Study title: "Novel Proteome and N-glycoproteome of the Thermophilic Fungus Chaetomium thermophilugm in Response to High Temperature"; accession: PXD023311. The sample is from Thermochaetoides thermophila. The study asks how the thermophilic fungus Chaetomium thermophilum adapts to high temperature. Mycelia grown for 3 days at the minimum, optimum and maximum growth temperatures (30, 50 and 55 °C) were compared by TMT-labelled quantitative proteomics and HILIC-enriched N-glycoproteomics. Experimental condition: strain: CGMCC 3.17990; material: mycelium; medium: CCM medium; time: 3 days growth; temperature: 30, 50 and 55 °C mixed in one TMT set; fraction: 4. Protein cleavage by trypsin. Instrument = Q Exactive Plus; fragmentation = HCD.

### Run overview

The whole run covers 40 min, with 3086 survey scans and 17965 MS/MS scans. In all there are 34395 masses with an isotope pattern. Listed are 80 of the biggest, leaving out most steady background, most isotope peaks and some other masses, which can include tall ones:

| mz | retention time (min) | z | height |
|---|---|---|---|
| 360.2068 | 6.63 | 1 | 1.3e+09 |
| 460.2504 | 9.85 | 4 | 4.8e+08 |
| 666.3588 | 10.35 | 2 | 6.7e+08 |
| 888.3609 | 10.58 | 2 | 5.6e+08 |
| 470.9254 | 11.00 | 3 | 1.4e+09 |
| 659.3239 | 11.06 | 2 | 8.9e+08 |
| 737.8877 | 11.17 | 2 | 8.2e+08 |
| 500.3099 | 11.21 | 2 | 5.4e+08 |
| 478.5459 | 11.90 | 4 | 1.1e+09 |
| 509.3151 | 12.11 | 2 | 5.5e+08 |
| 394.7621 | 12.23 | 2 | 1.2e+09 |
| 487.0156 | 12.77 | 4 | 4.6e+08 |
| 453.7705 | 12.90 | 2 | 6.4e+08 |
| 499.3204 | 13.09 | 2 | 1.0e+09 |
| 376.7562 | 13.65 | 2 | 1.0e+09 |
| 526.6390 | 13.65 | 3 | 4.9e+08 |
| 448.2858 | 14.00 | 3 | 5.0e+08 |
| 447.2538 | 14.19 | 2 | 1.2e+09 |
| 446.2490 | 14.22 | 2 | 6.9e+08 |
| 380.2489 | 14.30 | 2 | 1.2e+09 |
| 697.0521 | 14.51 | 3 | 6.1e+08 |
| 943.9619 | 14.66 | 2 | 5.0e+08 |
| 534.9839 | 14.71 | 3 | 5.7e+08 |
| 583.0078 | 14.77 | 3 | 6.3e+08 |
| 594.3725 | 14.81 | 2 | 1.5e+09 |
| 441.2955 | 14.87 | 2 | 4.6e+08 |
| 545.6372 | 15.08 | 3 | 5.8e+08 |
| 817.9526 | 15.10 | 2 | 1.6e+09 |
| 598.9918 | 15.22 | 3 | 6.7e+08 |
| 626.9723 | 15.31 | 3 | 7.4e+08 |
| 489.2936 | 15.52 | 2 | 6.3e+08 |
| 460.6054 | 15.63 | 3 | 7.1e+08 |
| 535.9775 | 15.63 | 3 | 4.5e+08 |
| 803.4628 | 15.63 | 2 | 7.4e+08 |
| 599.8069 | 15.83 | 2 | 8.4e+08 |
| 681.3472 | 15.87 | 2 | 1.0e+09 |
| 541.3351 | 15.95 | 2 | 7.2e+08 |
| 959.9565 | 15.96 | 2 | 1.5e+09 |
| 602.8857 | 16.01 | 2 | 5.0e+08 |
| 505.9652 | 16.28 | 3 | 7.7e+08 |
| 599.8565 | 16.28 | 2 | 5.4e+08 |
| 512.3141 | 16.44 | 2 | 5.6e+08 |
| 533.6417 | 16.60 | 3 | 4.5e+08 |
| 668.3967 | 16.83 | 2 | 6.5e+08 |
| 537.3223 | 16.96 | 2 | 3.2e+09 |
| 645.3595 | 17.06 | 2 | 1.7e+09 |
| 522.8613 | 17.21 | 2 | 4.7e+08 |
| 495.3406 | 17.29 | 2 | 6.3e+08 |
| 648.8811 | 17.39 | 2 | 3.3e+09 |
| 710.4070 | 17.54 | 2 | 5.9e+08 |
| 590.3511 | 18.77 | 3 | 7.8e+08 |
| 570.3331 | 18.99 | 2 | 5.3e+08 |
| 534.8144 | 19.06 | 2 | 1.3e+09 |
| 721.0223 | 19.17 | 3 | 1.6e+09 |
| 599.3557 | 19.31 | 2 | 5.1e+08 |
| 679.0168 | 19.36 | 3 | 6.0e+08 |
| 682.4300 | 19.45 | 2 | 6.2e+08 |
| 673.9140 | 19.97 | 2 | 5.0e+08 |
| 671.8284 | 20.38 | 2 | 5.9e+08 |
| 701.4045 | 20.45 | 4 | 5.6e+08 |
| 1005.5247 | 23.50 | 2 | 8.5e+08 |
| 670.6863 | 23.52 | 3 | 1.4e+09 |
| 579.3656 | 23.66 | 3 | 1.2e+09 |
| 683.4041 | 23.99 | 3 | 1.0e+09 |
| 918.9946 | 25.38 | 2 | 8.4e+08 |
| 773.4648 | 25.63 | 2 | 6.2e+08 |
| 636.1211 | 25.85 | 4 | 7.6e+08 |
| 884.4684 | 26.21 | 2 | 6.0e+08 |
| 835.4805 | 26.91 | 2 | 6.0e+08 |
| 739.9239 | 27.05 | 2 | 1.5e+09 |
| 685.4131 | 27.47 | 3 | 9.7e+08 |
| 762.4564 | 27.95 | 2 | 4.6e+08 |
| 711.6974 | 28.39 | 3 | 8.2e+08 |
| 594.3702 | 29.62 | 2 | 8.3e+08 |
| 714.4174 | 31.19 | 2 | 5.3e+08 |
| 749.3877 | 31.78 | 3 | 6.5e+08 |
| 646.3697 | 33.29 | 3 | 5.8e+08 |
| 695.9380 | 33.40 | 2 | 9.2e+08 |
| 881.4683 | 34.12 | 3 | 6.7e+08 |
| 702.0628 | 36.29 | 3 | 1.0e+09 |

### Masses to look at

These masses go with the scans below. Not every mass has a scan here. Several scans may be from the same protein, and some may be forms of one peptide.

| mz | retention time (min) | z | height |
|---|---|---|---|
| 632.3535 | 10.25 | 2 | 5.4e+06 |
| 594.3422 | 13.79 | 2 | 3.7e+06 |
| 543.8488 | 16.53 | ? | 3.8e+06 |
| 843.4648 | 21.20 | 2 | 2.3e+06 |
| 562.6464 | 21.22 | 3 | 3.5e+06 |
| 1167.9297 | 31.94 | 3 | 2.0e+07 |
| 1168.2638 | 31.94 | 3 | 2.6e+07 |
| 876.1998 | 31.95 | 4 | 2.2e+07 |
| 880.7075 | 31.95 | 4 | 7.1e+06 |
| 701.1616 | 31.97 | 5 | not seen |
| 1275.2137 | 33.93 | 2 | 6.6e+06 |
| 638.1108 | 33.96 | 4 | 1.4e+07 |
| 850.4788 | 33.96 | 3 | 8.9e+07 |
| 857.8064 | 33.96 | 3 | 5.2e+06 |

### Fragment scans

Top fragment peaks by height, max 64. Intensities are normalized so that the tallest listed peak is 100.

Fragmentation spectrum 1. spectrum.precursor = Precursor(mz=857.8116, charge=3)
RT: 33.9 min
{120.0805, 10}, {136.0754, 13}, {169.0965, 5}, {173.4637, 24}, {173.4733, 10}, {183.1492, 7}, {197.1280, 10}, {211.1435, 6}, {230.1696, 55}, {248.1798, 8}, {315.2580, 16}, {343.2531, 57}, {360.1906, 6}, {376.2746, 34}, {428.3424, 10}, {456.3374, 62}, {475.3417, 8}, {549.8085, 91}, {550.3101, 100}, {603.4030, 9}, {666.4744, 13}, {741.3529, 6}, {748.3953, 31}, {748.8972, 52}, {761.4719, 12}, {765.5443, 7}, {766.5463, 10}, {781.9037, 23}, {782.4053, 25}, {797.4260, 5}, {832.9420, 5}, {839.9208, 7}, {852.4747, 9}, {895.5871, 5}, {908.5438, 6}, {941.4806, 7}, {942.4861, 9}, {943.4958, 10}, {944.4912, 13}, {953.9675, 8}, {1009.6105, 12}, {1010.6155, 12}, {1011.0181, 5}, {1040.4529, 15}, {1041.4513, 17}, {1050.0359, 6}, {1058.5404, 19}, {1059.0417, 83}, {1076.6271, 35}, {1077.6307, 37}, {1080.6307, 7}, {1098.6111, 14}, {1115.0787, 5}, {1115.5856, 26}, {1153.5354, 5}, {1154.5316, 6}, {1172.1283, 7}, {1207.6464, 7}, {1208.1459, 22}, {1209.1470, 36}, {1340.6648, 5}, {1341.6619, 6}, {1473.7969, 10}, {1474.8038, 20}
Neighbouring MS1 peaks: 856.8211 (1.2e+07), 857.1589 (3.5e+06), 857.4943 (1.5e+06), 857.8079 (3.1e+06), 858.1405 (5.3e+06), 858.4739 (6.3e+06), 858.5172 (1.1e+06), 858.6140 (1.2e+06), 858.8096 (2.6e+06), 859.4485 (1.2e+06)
Peak identities: no ion series assigned
Possible sequences: no confident match

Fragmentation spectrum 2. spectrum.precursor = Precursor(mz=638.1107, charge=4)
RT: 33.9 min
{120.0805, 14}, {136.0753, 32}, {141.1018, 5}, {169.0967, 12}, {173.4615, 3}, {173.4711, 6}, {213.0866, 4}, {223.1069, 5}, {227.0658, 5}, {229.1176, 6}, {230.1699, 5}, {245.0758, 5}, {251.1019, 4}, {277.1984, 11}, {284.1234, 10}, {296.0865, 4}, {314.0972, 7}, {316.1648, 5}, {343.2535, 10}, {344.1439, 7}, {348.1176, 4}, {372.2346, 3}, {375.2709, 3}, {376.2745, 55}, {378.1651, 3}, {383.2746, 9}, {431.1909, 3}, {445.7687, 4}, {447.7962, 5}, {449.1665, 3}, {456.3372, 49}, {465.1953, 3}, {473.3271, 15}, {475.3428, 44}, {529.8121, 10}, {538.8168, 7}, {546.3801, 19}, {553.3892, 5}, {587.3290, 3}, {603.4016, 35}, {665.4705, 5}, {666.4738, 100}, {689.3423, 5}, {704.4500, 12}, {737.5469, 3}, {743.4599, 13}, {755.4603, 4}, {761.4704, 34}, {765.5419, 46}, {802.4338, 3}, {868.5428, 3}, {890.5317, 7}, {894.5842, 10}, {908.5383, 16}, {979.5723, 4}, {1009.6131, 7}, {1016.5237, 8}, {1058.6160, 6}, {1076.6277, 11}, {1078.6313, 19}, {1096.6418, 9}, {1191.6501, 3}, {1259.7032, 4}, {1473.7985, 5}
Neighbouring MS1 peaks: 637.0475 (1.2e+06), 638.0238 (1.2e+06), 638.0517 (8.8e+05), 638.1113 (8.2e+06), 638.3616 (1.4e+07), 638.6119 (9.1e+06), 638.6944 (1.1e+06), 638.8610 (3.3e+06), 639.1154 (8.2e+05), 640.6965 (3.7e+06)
Peak identities: 666.4738 b4, 376.2745 y1, 456.3372 b2, 765.5419 b5, 475.3428 y2, 603.4016 y4, 761.4704 y6, 136.0753 imm(Y), 546.3801 y3, 1078.6313 b8-18, 908.5383 y7, 120.0805 imm(F), 743.4599 y6-18, 704.4500 y5, 169.0967 internal-PA, 1076.6277 y9, 284.1234 internal-DPA, 529.8121 y9-18^2+, 894.5842 b6, 343.2535 b1, 1096.6418 b8, 1009.6131 b7, 344.1439 internal-VED, 538.8168 y9^2+, 890.5317 y7-18, 1058.6160 y9-18, 229.1176 internal-VE, 230.1699 tag ion, 245.0758 internal-ED, 553.3892 b3, 141.1018 internal-PA-28, 227.0658 internal-ED-18, 1473.7985 b11, 223.1069 internal-SY-28, 316.1648 internal-PAF, 213.0866 internal-DP, 445.7687 y7-18^2+, 979.5723 y8, 1259.7032 b9, 251.1019 internal-SY, 378.1651 internal-YVD, 1191.6501 y10, 465.1953 internal-DSYV, 431.1909 internal-DPAF, 372.2346 y6-18^2+, 587.3290 y10-18^2+, 737.5469 a5
Possible sequences:
1. (tmt)-LLPIVEDSYVDPAFGTGAVK(tmt): near certain
Source protein: Valine--tRNA ligase, mitochondrial (CTHT_0011860, G0S102, Chaetomium thermophilum)

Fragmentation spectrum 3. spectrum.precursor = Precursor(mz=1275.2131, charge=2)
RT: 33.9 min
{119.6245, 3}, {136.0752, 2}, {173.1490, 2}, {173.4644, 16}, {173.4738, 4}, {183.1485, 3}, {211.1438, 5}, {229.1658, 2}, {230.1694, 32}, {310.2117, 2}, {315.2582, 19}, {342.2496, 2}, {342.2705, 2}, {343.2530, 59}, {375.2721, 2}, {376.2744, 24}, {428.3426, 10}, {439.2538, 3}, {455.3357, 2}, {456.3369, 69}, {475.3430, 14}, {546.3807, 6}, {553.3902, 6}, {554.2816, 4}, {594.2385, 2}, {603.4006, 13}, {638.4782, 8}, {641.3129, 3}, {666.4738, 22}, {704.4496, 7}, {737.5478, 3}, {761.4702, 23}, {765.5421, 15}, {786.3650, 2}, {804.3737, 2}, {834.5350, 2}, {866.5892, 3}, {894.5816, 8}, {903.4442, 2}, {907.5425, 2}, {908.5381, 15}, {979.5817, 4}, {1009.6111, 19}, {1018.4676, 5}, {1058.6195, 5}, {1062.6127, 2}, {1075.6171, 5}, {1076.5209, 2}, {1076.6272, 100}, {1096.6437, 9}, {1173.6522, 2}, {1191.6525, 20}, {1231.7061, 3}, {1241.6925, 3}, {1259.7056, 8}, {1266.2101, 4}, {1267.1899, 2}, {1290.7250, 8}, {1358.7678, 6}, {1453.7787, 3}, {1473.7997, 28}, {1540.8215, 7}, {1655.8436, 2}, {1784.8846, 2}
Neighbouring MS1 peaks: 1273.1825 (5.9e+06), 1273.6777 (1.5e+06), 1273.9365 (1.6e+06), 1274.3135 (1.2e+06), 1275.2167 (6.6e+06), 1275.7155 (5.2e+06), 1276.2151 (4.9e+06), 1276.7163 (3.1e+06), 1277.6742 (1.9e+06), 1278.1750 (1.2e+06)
The same neutral mass as scan 2, in a different charge state and at about the same time. The peaks in common include scan 2's y3, y4, y5, y6, y7, y8, y9 and y10.
Peak identities: 1076.6272 y9, 456.3369 b2, 343.2530 b1, 230.1694 tag ion, 1473.7997 b11, 376.2744 y1, 761.4702 y6, 666.4738 b4, 1191.6525 y10, 315.2582 a1, 1009.6111 b7, 908.5381 y7, 765.5421 b5, 475.3430 y2, 603.4006 y4, 428.3426 a2, 1096.6437 b8, 894.5816 b6, 638.4782 a4, 1259.7056 b9, 1290.7250 y11, 704.4496 y5, 1540.8215 y13, 1358.7678 b10, 553.3902 b3, 546.3807 y3, 211.1438 internal-LP, 1058.6195 y9-18, 979.5817 y8, 1266.2101 parent-18^2+, 554.2816 internal-PIVED, 183.1485 internal-LP-28, 1453.7787 y12, 737.5478 a5, 641.3129 internal-PIVEDS, 1231.7061 a9, 1241.6925 b9-18, 439.2538 internal-PIVE, 866.5892 a6, 1173.6522 y10-18, 1655.8436 y14, 310.2117 internal-PIV, 136.0752 imm(Y), 1784.8846 y15
Possible sequences:
1. (tmt)-LLPIVEDSYVDPAFGTGAVK(tmt): near certain
Source protein: Valine--tRNA ligase, mitochondrial (CTHT_0011860, G0S102, Chaetomium thermophilum)

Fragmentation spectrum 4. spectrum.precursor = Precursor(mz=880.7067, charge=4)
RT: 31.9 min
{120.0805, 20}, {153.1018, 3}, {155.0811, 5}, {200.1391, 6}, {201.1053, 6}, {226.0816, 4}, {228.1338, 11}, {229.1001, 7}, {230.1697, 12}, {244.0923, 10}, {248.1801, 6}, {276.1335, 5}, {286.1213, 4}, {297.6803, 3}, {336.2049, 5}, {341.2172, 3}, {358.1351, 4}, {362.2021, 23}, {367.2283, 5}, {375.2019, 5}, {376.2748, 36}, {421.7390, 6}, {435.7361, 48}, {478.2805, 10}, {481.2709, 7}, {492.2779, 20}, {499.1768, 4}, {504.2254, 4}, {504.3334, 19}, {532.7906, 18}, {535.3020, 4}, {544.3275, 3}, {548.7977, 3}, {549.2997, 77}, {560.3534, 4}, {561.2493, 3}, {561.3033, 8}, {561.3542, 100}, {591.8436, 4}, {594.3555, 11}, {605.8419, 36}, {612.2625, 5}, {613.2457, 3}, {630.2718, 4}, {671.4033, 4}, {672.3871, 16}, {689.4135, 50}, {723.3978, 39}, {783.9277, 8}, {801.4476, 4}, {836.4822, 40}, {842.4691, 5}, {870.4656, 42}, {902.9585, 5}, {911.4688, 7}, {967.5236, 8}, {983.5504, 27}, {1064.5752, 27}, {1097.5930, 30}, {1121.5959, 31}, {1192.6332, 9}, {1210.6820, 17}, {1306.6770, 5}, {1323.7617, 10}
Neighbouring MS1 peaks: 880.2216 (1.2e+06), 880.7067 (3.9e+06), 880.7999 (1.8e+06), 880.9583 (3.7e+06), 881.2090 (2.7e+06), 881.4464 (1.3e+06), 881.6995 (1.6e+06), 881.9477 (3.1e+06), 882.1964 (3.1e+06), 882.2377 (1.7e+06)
Peak identities: 561.3542 y3, 549.2997 b7^2+, 689.4135 y4, 435.7361 b5^2+, 870.4656 b5, 836.4822 y5, 723.3978 b4, 376.2748 y1, 605.8419 b8^2+, 1097.5930 b7, 983.5504 b6, 362.2021 b4^2+, 120.0805 imm(F), 492.2779 b6^2+, 504.3334 y2, 1210.6820 b8, 672.3871 y4-17, 230.1697 tag ion, 228.1338 internal-NL, 594.3555 b3, 244.0923 internal-NE, 1323.7617 b9, 783.9277 b11^2+, 481.2709 b2, 911.4688 b14-18^2+, 200.1391 internal-NL-28, 367.2283 b1, 276.1335 internal-FQ, 155.0811 internal-GP, 842.4691 a5, 375.2019 internal-FIN, 671.4033 y4-18, 226.0816 internal-NE-18, 358.1351 internal-NEN, 341.2172 internal-INI, 544.3275 y3-17, 297.6803 b3^2+
Possible sequences:
1. (tmt)-HNLEFINILNEDGTLNENAGPM(ox)FQGQK(tmt) at M+2: likely
2. (tmt)-HNLEFINILNEDGTLNENAGP(ox)MFQGQK(tmt) at M+2: long shot
Source protein: Valine--tRNA ligase, mitochondrial (CTHT_0011860, G0S102, Chaetomium thermophilum), if the peptide is right

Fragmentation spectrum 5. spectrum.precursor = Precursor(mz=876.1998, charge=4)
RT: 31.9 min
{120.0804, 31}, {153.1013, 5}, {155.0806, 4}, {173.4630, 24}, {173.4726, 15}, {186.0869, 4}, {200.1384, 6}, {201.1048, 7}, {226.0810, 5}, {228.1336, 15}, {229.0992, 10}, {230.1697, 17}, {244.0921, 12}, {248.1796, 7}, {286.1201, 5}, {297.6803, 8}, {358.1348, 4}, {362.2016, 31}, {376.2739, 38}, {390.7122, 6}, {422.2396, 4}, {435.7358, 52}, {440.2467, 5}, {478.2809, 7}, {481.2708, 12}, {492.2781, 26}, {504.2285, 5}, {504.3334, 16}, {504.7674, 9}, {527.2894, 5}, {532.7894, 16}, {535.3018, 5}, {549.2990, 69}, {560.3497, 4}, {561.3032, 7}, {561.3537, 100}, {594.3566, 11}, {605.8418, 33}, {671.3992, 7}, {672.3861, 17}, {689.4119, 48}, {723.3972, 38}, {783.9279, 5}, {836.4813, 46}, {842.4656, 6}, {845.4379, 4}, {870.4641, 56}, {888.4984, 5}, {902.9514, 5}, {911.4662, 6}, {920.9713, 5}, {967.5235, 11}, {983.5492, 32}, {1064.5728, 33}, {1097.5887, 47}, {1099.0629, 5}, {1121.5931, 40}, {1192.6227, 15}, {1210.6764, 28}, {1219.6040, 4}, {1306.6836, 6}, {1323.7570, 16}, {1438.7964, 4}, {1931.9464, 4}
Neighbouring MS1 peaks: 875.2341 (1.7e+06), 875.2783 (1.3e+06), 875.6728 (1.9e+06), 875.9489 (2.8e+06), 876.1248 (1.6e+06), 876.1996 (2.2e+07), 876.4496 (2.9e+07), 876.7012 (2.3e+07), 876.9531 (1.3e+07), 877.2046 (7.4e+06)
Peak identities: 561.3537 y3, 549.2990 b7^2+, 870.4641 b5, 435.7358 b5^2+, 689.4119 y4, 1097.5887 b7, 836.4813 y5, 1121.5931 y8, 376.2739 y1, 723.3972 b4, 1064.5728 y7, 605.8418 b8^2+, 983.5492 b6, 362.2016 b4^2+, 120.0804 imm(F), 1210.6764 b8, 492.2781 b6^2+, 672.3861 y4-17, 230.1697 tag ion, 1323.7570 b9, 504.3334 y2, 532.7894 y7^2+, 228.1336 internal-NL, 1192.6227 y9, 244.0921 internal-NE, 481.2708 b2, 594.3566 b3, 967.5235 y6, 229.0992 internal-PM, 297.6803 b3^2+, 671.3992 y4-18, 561.3032 y8^2+, 201.1048 internal-PM-28, 842.4656 a5, 911.4662 b14-18^2+, 1306.6836 y10, 200.1384 internal-NL-28, 504.2285 internal-PMFQ, 226.0810 internal-NE-18, 783.9279 b11^2+, 286.1201 internal-GPM, 1219.6040 b20^2+, 155.0806 internal-GP, 358.1348 internal-NEN, 186.0869 internal-NA
Possible sequences:
1. (tmt)-HNLEFINILNEDGTLNENAGPMFQGQK(tmt): near certain
Source protein: Valine--tRNA ligase, mitochondrial (CTHT_0011860, G0S102, Chaetomium thermophilum)

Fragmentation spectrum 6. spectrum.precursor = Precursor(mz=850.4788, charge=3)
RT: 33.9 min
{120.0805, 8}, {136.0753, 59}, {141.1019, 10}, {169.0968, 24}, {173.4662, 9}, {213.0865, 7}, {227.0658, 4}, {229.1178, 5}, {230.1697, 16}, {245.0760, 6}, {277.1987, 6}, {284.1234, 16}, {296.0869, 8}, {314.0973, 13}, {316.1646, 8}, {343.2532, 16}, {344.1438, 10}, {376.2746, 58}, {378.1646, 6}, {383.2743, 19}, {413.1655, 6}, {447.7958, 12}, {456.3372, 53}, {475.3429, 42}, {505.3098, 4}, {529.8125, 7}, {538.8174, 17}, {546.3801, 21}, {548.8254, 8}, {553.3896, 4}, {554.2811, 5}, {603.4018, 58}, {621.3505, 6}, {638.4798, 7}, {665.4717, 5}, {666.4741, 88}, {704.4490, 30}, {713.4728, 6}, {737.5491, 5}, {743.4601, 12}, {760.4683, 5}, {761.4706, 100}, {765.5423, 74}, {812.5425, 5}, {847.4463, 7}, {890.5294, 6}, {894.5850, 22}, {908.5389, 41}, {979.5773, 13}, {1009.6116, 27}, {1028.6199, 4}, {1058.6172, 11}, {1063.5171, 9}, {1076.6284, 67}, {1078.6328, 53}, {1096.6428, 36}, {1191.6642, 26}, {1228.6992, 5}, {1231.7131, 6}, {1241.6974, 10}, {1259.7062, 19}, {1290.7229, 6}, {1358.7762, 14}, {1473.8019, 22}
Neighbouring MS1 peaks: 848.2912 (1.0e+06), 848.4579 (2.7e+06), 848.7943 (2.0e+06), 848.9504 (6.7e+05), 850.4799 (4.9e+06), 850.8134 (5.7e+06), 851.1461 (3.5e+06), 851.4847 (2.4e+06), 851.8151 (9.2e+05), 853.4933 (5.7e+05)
Same neutral mass as scan 2, at another charge and at about the same time. Recurring here: scan 2's y4, y5, y6, y7, y8, y9, y9^2+ and y10.
Peak identities: 761.4706 y6, 666.4741 b4, 765.5423 b5, 1076.6284 y9, 136.0753 imm(Y), 603.4018 y4, 376.2746 y1, 1078.6328 b8-18, 456.3372 b2, 475.3429 y2, 908.5389 y7, 1096.6428 b8, 704.4490 y5, 1009.6116 b7, 1191.6642 y10, 169.0968 internal-PA, 1473.8019 b11, 894.5850 b6, 546.3801 y3, 1259.7062 b9, 538.8174 y9^2+, 284.1234 internal-DPA, 230.1697 tag ion, 343.2532 b1, 1358.7762 b10, 979.5773 y8, 743.4601 y6-18, 1058.6172 y9-18, 141.1019 internal-PA-28, 344.1438 internal-VED, 1241.6974 b9-18, 120.0805 imm(F), 316.1646 internal-PAF, 213.0865 internal-DP, 529.8125 y9-18^2+, 638.4798 a4, 1290.7229 y11, 1231.7131 a9, 890.5294 y7-18, 378.1646 internal-YVD, 245.0760 internal-ED, 554.2811 internal-PIVED, 229.1178 internal-VE, 737.5491 a5, 227.0658 internal-ED-18, 553.3896 b3
Possible sequences:
1. (tmt)-LLPIVEDSYVDPAFGTGAVK(tmt): near certain
Source protein: Valine--tRNA ligase, mitochondrial (CTHT_0011860, G0S102, Chaetomium thermophilum)

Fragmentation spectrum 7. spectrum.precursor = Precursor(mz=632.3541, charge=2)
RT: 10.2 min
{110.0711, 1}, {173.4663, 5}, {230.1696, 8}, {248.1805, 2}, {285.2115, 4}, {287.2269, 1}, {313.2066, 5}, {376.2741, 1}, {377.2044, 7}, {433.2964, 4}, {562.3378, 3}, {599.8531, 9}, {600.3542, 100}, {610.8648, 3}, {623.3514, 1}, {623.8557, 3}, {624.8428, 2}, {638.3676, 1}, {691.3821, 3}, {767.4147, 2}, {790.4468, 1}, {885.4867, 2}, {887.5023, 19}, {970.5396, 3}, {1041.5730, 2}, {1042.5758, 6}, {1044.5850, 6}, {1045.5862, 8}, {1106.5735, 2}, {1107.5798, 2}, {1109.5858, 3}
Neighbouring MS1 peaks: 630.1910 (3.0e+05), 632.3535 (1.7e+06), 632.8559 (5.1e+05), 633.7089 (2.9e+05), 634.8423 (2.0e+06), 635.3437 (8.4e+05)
Peak identities: 600.3542 parent-64^2+, 887.5023 y6, 230.1696 tag ion, 377.2044 b1, 433.2964 y2, 691.3821 y4, 562.3378 y3, 767.4147 b5-64, 376.2741 y1, 638.3676 b4-64, 790.4468 y5, 623.3514 parent-18^2+
Possible sequences:
1. (tmt)-M(ox)PVEEGK(tmt): near certain
Source protein: Valine--tRNA ligase, mitochondrial (CTHT_0011860, G0S102, Chaetomium thermophilum)

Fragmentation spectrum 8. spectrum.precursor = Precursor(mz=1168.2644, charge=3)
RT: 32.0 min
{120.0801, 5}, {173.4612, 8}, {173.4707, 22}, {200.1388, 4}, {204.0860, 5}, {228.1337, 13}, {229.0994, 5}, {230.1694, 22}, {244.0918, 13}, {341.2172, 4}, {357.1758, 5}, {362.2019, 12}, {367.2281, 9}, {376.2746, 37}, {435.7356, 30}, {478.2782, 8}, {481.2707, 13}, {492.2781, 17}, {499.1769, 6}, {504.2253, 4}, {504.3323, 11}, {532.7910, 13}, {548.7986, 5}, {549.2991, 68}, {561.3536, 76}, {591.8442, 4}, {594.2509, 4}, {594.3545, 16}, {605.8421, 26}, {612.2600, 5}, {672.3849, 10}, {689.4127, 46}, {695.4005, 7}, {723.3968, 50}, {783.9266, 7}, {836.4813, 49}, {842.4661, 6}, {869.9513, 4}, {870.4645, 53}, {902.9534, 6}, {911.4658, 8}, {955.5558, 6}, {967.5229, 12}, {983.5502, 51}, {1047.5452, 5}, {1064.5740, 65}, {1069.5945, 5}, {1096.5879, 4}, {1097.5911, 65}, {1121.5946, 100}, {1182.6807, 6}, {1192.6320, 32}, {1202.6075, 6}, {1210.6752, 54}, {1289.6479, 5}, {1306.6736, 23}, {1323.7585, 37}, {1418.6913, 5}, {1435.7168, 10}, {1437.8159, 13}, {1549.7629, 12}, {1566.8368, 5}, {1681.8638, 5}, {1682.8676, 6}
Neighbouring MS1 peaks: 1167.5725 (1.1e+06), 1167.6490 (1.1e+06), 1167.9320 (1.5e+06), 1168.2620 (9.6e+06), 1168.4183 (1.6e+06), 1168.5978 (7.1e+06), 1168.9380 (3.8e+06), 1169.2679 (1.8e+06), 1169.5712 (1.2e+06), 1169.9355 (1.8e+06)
Peak identities: 1121.5946 y8, 561.3536 y3, 549.2991 b7^2+, 1097.5911 b7, 1064.5740 y7, 1210.6752 b8, 870.4645 b5, 983.5502 b6, 723.3968 b4, 836.4813 y5, 689.4127 y4, 376.2746 y1, 1323.7585 b9, 1192.6320 y9, 435.7356 b5^2+, 605.8421 b8^2+, 1306.6736 y10, 230.1694 tag ion, 492.2781 b6^2+, 594.3545 b3, 481.2707 b2, 228.1337 internal-NL, 244.0918 internal-NE, 532.7910 y7^2+, 362.2019 b4^2+, 967.5229 y6, 1549.7629 y12, 504.3323 y2, 672.3849 y4-17, 1435.7168 y11, 367.2281 b1, 911.4658 b14-18^2+, 783.9266 b11^2+, 695.4005 a4, 1182.6807 a8, 842.4661 a5, 1682.8676 b12 isotope, 955.5558 a6, 1566.8368 b11, 120.0801 imm(F), 1047.5452 y7-17, 1289.6479 y10-17, 357.1758 internal-NLE, 1681.8638 b12, 229.0994 internal-PM, 1418.6913 y11-17, 1069.5945 a7, 200.1388 internal-NL-28, 869.9513 b13^2+, 504.2253 internal-PMFQ, 341.2172 internal-INI
Possible sequences:
1. (tmt)-HNLEFINILNEDGTLNENAGPMFQGQK(tmt) at M+1: near certain
Source protein: Valine--tRNA ligase, mitochondrial (CTHT_0011860, G0S102, Chaetomium thermophilum)

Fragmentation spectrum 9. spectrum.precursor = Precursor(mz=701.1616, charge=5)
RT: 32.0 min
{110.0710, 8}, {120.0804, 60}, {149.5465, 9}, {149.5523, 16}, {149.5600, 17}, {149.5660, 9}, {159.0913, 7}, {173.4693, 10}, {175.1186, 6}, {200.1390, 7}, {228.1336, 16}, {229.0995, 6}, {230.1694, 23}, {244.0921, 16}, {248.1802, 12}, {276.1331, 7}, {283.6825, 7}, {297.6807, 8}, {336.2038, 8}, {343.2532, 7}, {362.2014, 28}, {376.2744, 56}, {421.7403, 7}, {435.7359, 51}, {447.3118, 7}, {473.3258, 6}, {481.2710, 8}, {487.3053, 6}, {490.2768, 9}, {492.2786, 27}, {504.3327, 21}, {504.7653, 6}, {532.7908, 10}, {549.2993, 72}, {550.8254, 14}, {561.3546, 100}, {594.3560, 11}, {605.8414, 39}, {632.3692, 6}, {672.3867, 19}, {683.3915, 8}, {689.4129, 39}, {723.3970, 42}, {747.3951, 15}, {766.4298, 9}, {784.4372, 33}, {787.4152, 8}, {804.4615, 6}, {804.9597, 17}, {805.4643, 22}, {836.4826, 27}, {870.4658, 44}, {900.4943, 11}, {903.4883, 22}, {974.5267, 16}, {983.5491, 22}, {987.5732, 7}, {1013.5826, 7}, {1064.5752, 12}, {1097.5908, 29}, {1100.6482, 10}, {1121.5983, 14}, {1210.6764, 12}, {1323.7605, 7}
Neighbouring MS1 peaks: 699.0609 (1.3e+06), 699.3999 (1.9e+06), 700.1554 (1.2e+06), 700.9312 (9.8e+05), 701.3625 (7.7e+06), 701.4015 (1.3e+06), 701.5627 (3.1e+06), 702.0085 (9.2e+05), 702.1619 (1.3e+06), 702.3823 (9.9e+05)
The same neutral mass as scan 5, at another charge and at about the same time. The peaks in common include scan 5's y1, y2, y3, y4, y5, y7, y7^2+ and y8.
Peak identities: 561.3546 y3, 549.2993 b7^2+, 120.0804 imm(F), 376.2744 y1, 435.7359 b5^2+, 870.4658 b5, 723.3970 b4, 605.8414 b8^2+, 689.4129 y4, 1097.5908 b7, 362.2014 b4^2+, 836.4826 y5, 492.2786 b6^2+, 230.1694 tag ion, 983.5491 b6, 504.3327 y2, 672.3867 y4-17, 228.1336 internal-NL, 244.0921 internal-NE, 1121.5983 y8, 1210.6764 b8, 1064.5752 y7, 594.3560 b3, 532.7908 y7^2+, 297.6807 b3^2+, 481.2710 b2, 110.0710 imm(H), 276.1331 internal-FQ, 1323.7605 b9, 200.1390 internal-NL-28, 229.0995 internal-PM, 487.3053 y2-17
Possible sequences:
1. (tmt)-HNLEFINILNEDGTLNENAGPMFQGQK(tmt): near certain
Source protein: Valine--tRNA ligase, mitochondrial (CTHT_0011860, G0S102, Chaetomium thermophilum)

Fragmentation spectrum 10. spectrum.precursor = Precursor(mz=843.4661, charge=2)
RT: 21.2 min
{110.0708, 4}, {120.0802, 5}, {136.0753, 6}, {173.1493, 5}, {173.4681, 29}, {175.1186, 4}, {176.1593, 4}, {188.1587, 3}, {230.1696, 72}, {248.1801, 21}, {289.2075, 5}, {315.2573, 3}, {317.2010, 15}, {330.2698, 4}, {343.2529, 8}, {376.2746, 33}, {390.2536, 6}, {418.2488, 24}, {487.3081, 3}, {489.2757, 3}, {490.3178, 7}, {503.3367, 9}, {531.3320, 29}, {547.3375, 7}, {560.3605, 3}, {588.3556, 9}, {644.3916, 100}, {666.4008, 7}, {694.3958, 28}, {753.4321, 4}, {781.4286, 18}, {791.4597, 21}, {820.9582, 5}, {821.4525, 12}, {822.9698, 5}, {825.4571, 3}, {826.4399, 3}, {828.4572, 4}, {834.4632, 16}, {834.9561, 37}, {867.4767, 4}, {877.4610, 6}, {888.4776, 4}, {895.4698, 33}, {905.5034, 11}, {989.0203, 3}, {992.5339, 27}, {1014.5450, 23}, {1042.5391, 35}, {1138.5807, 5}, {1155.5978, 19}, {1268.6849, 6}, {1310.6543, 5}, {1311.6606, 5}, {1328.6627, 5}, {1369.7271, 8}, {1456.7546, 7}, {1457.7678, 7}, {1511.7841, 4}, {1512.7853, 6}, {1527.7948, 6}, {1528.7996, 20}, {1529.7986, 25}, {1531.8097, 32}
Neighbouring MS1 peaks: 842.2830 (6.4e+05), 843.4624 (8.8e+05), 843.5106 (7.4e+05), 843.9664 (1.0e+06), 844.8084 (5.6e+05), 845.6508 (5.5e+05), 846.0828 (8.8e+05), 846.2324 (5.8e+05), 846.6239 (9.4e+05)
Peak identities: 644.3916 y4, 230.1696 tag ion, 834.9561 parent-17^2+, 1042.5391 b7, 376.2746 y1, 895.4698 b6, 531.3320 b3, 694.3958 b4, 992.5339 y7, 418.2488 b2, 1014.5450 a7, 791.4597 y5, 1155.5978 y8, 781.4286 b5, 834.4632 parent-18^2+, 317.2010 b1, 905.5034 y6, 503.3367 a3, 1369.7271 y10, 547.3375 y3, 490.3178 y2, 666.4008 a4, 877.4610 b6-18, 136.0753 imm(Y), 390.2536 a2, 1268.6849 y9, 1138.5807 y8-17, 289.2075 a1, 120.0802 imm(F), 1311.6606 b10 isotope, 1310.6543 b10, 753.4321 a5, 867.4767 a6, 888.4776 y6-17
Possible sequences:
1. (tmt)-STLYSNFPGNK(tmt): near certain
Source protein: Vacuolar protein sorting-associated protein 27 (CTHT_0044300, G0S926, Chaetomium thermophilum)

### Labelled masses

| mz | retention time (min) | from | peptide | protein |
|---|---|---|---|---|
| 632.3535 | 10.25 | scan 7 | (tmt)-M(ox)PVEEGK(tmt) | Valine--tRNA ligase, mitochondrial (G0S102) |
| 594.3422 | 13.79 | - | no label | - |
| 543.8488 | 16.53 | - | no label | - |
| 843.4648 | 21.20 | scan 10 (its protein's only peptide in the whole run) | (tmt)-STLYSNFPGNK(tmt) | Vacuolar protein sorting-associated protein 27 (G0S926) (rests on one peptide) |
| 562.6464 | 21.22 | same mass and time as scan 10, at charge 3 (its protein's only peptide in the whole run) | (tmt)-STLYSNFPGNK(tmt) | Vacuolar protein sorting-associated protein 27 (G0S926) (rests on one peptide) |
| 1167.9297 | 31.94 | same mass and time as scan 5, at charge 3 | (tmt)-HNLEFINILNEDGTLNENAGPMFQGQK(tmt) | Valine--tRNA ligase, mitochondrial (G0S102) |
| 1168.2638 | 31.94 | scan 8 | (tmt)-HNLEFINILNEDGTLNENAGPMFQGQK(tmt) at M+1 | Valine--tRNA ligase, mitochondrial (G0S102) |
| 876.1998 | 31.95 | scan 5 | (tmt)-HNLEFINILNEDGTLNENAGPMFQGQK(tmt) | Valine--tRNA ligase, mitochondrial (G0S102) |
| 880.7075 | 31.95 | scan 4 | (tmt)-HNLEFINILNEDGTLNENAGPM(ox)FQGQK(tmt) at M+2 (uncertain) | Valine--tRNA ligase, mitochondrial (G0S102), if the peptide is right |
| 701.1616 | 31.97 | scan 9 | (tmt)-HNLEFINILNEDGTLNENAGPMFQGQK(tmt) | Valine--tRNA ligase, mitochondrial (G0S102) |
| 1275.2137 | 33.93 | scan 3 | (tmt)-LLPIVEDSYVDPAFGTGAVK(tmt) | Valine--tRNA ligase, mitochondrial (G0S102) |
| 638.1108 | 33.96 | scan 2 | (tmt)-LLPIVEDSYVDPAFGTGAVK(tmt) | Valine--tRNA ligase, mitochondrial (G0S102) |
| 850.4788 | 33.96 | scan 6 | (tmt)-LLPIVEDSYVDPAFGTGAVK(tmt) | Valine--tRNA ligase, mitochondrial (G0S102) |
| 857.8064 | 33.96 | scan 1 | no label | - |

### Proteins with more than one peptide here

- Scans 2, 3, 5, 6, 7, 8 and 9: 3 peptides of Valine--tRNA ligase, mitochondrial (CTHT_0011860, G0S102, Chaetomium thermophilum). These scans cover residues 116-122, 340-359 and 375-401 of its 1037 residues. Scan 4 may belong here too.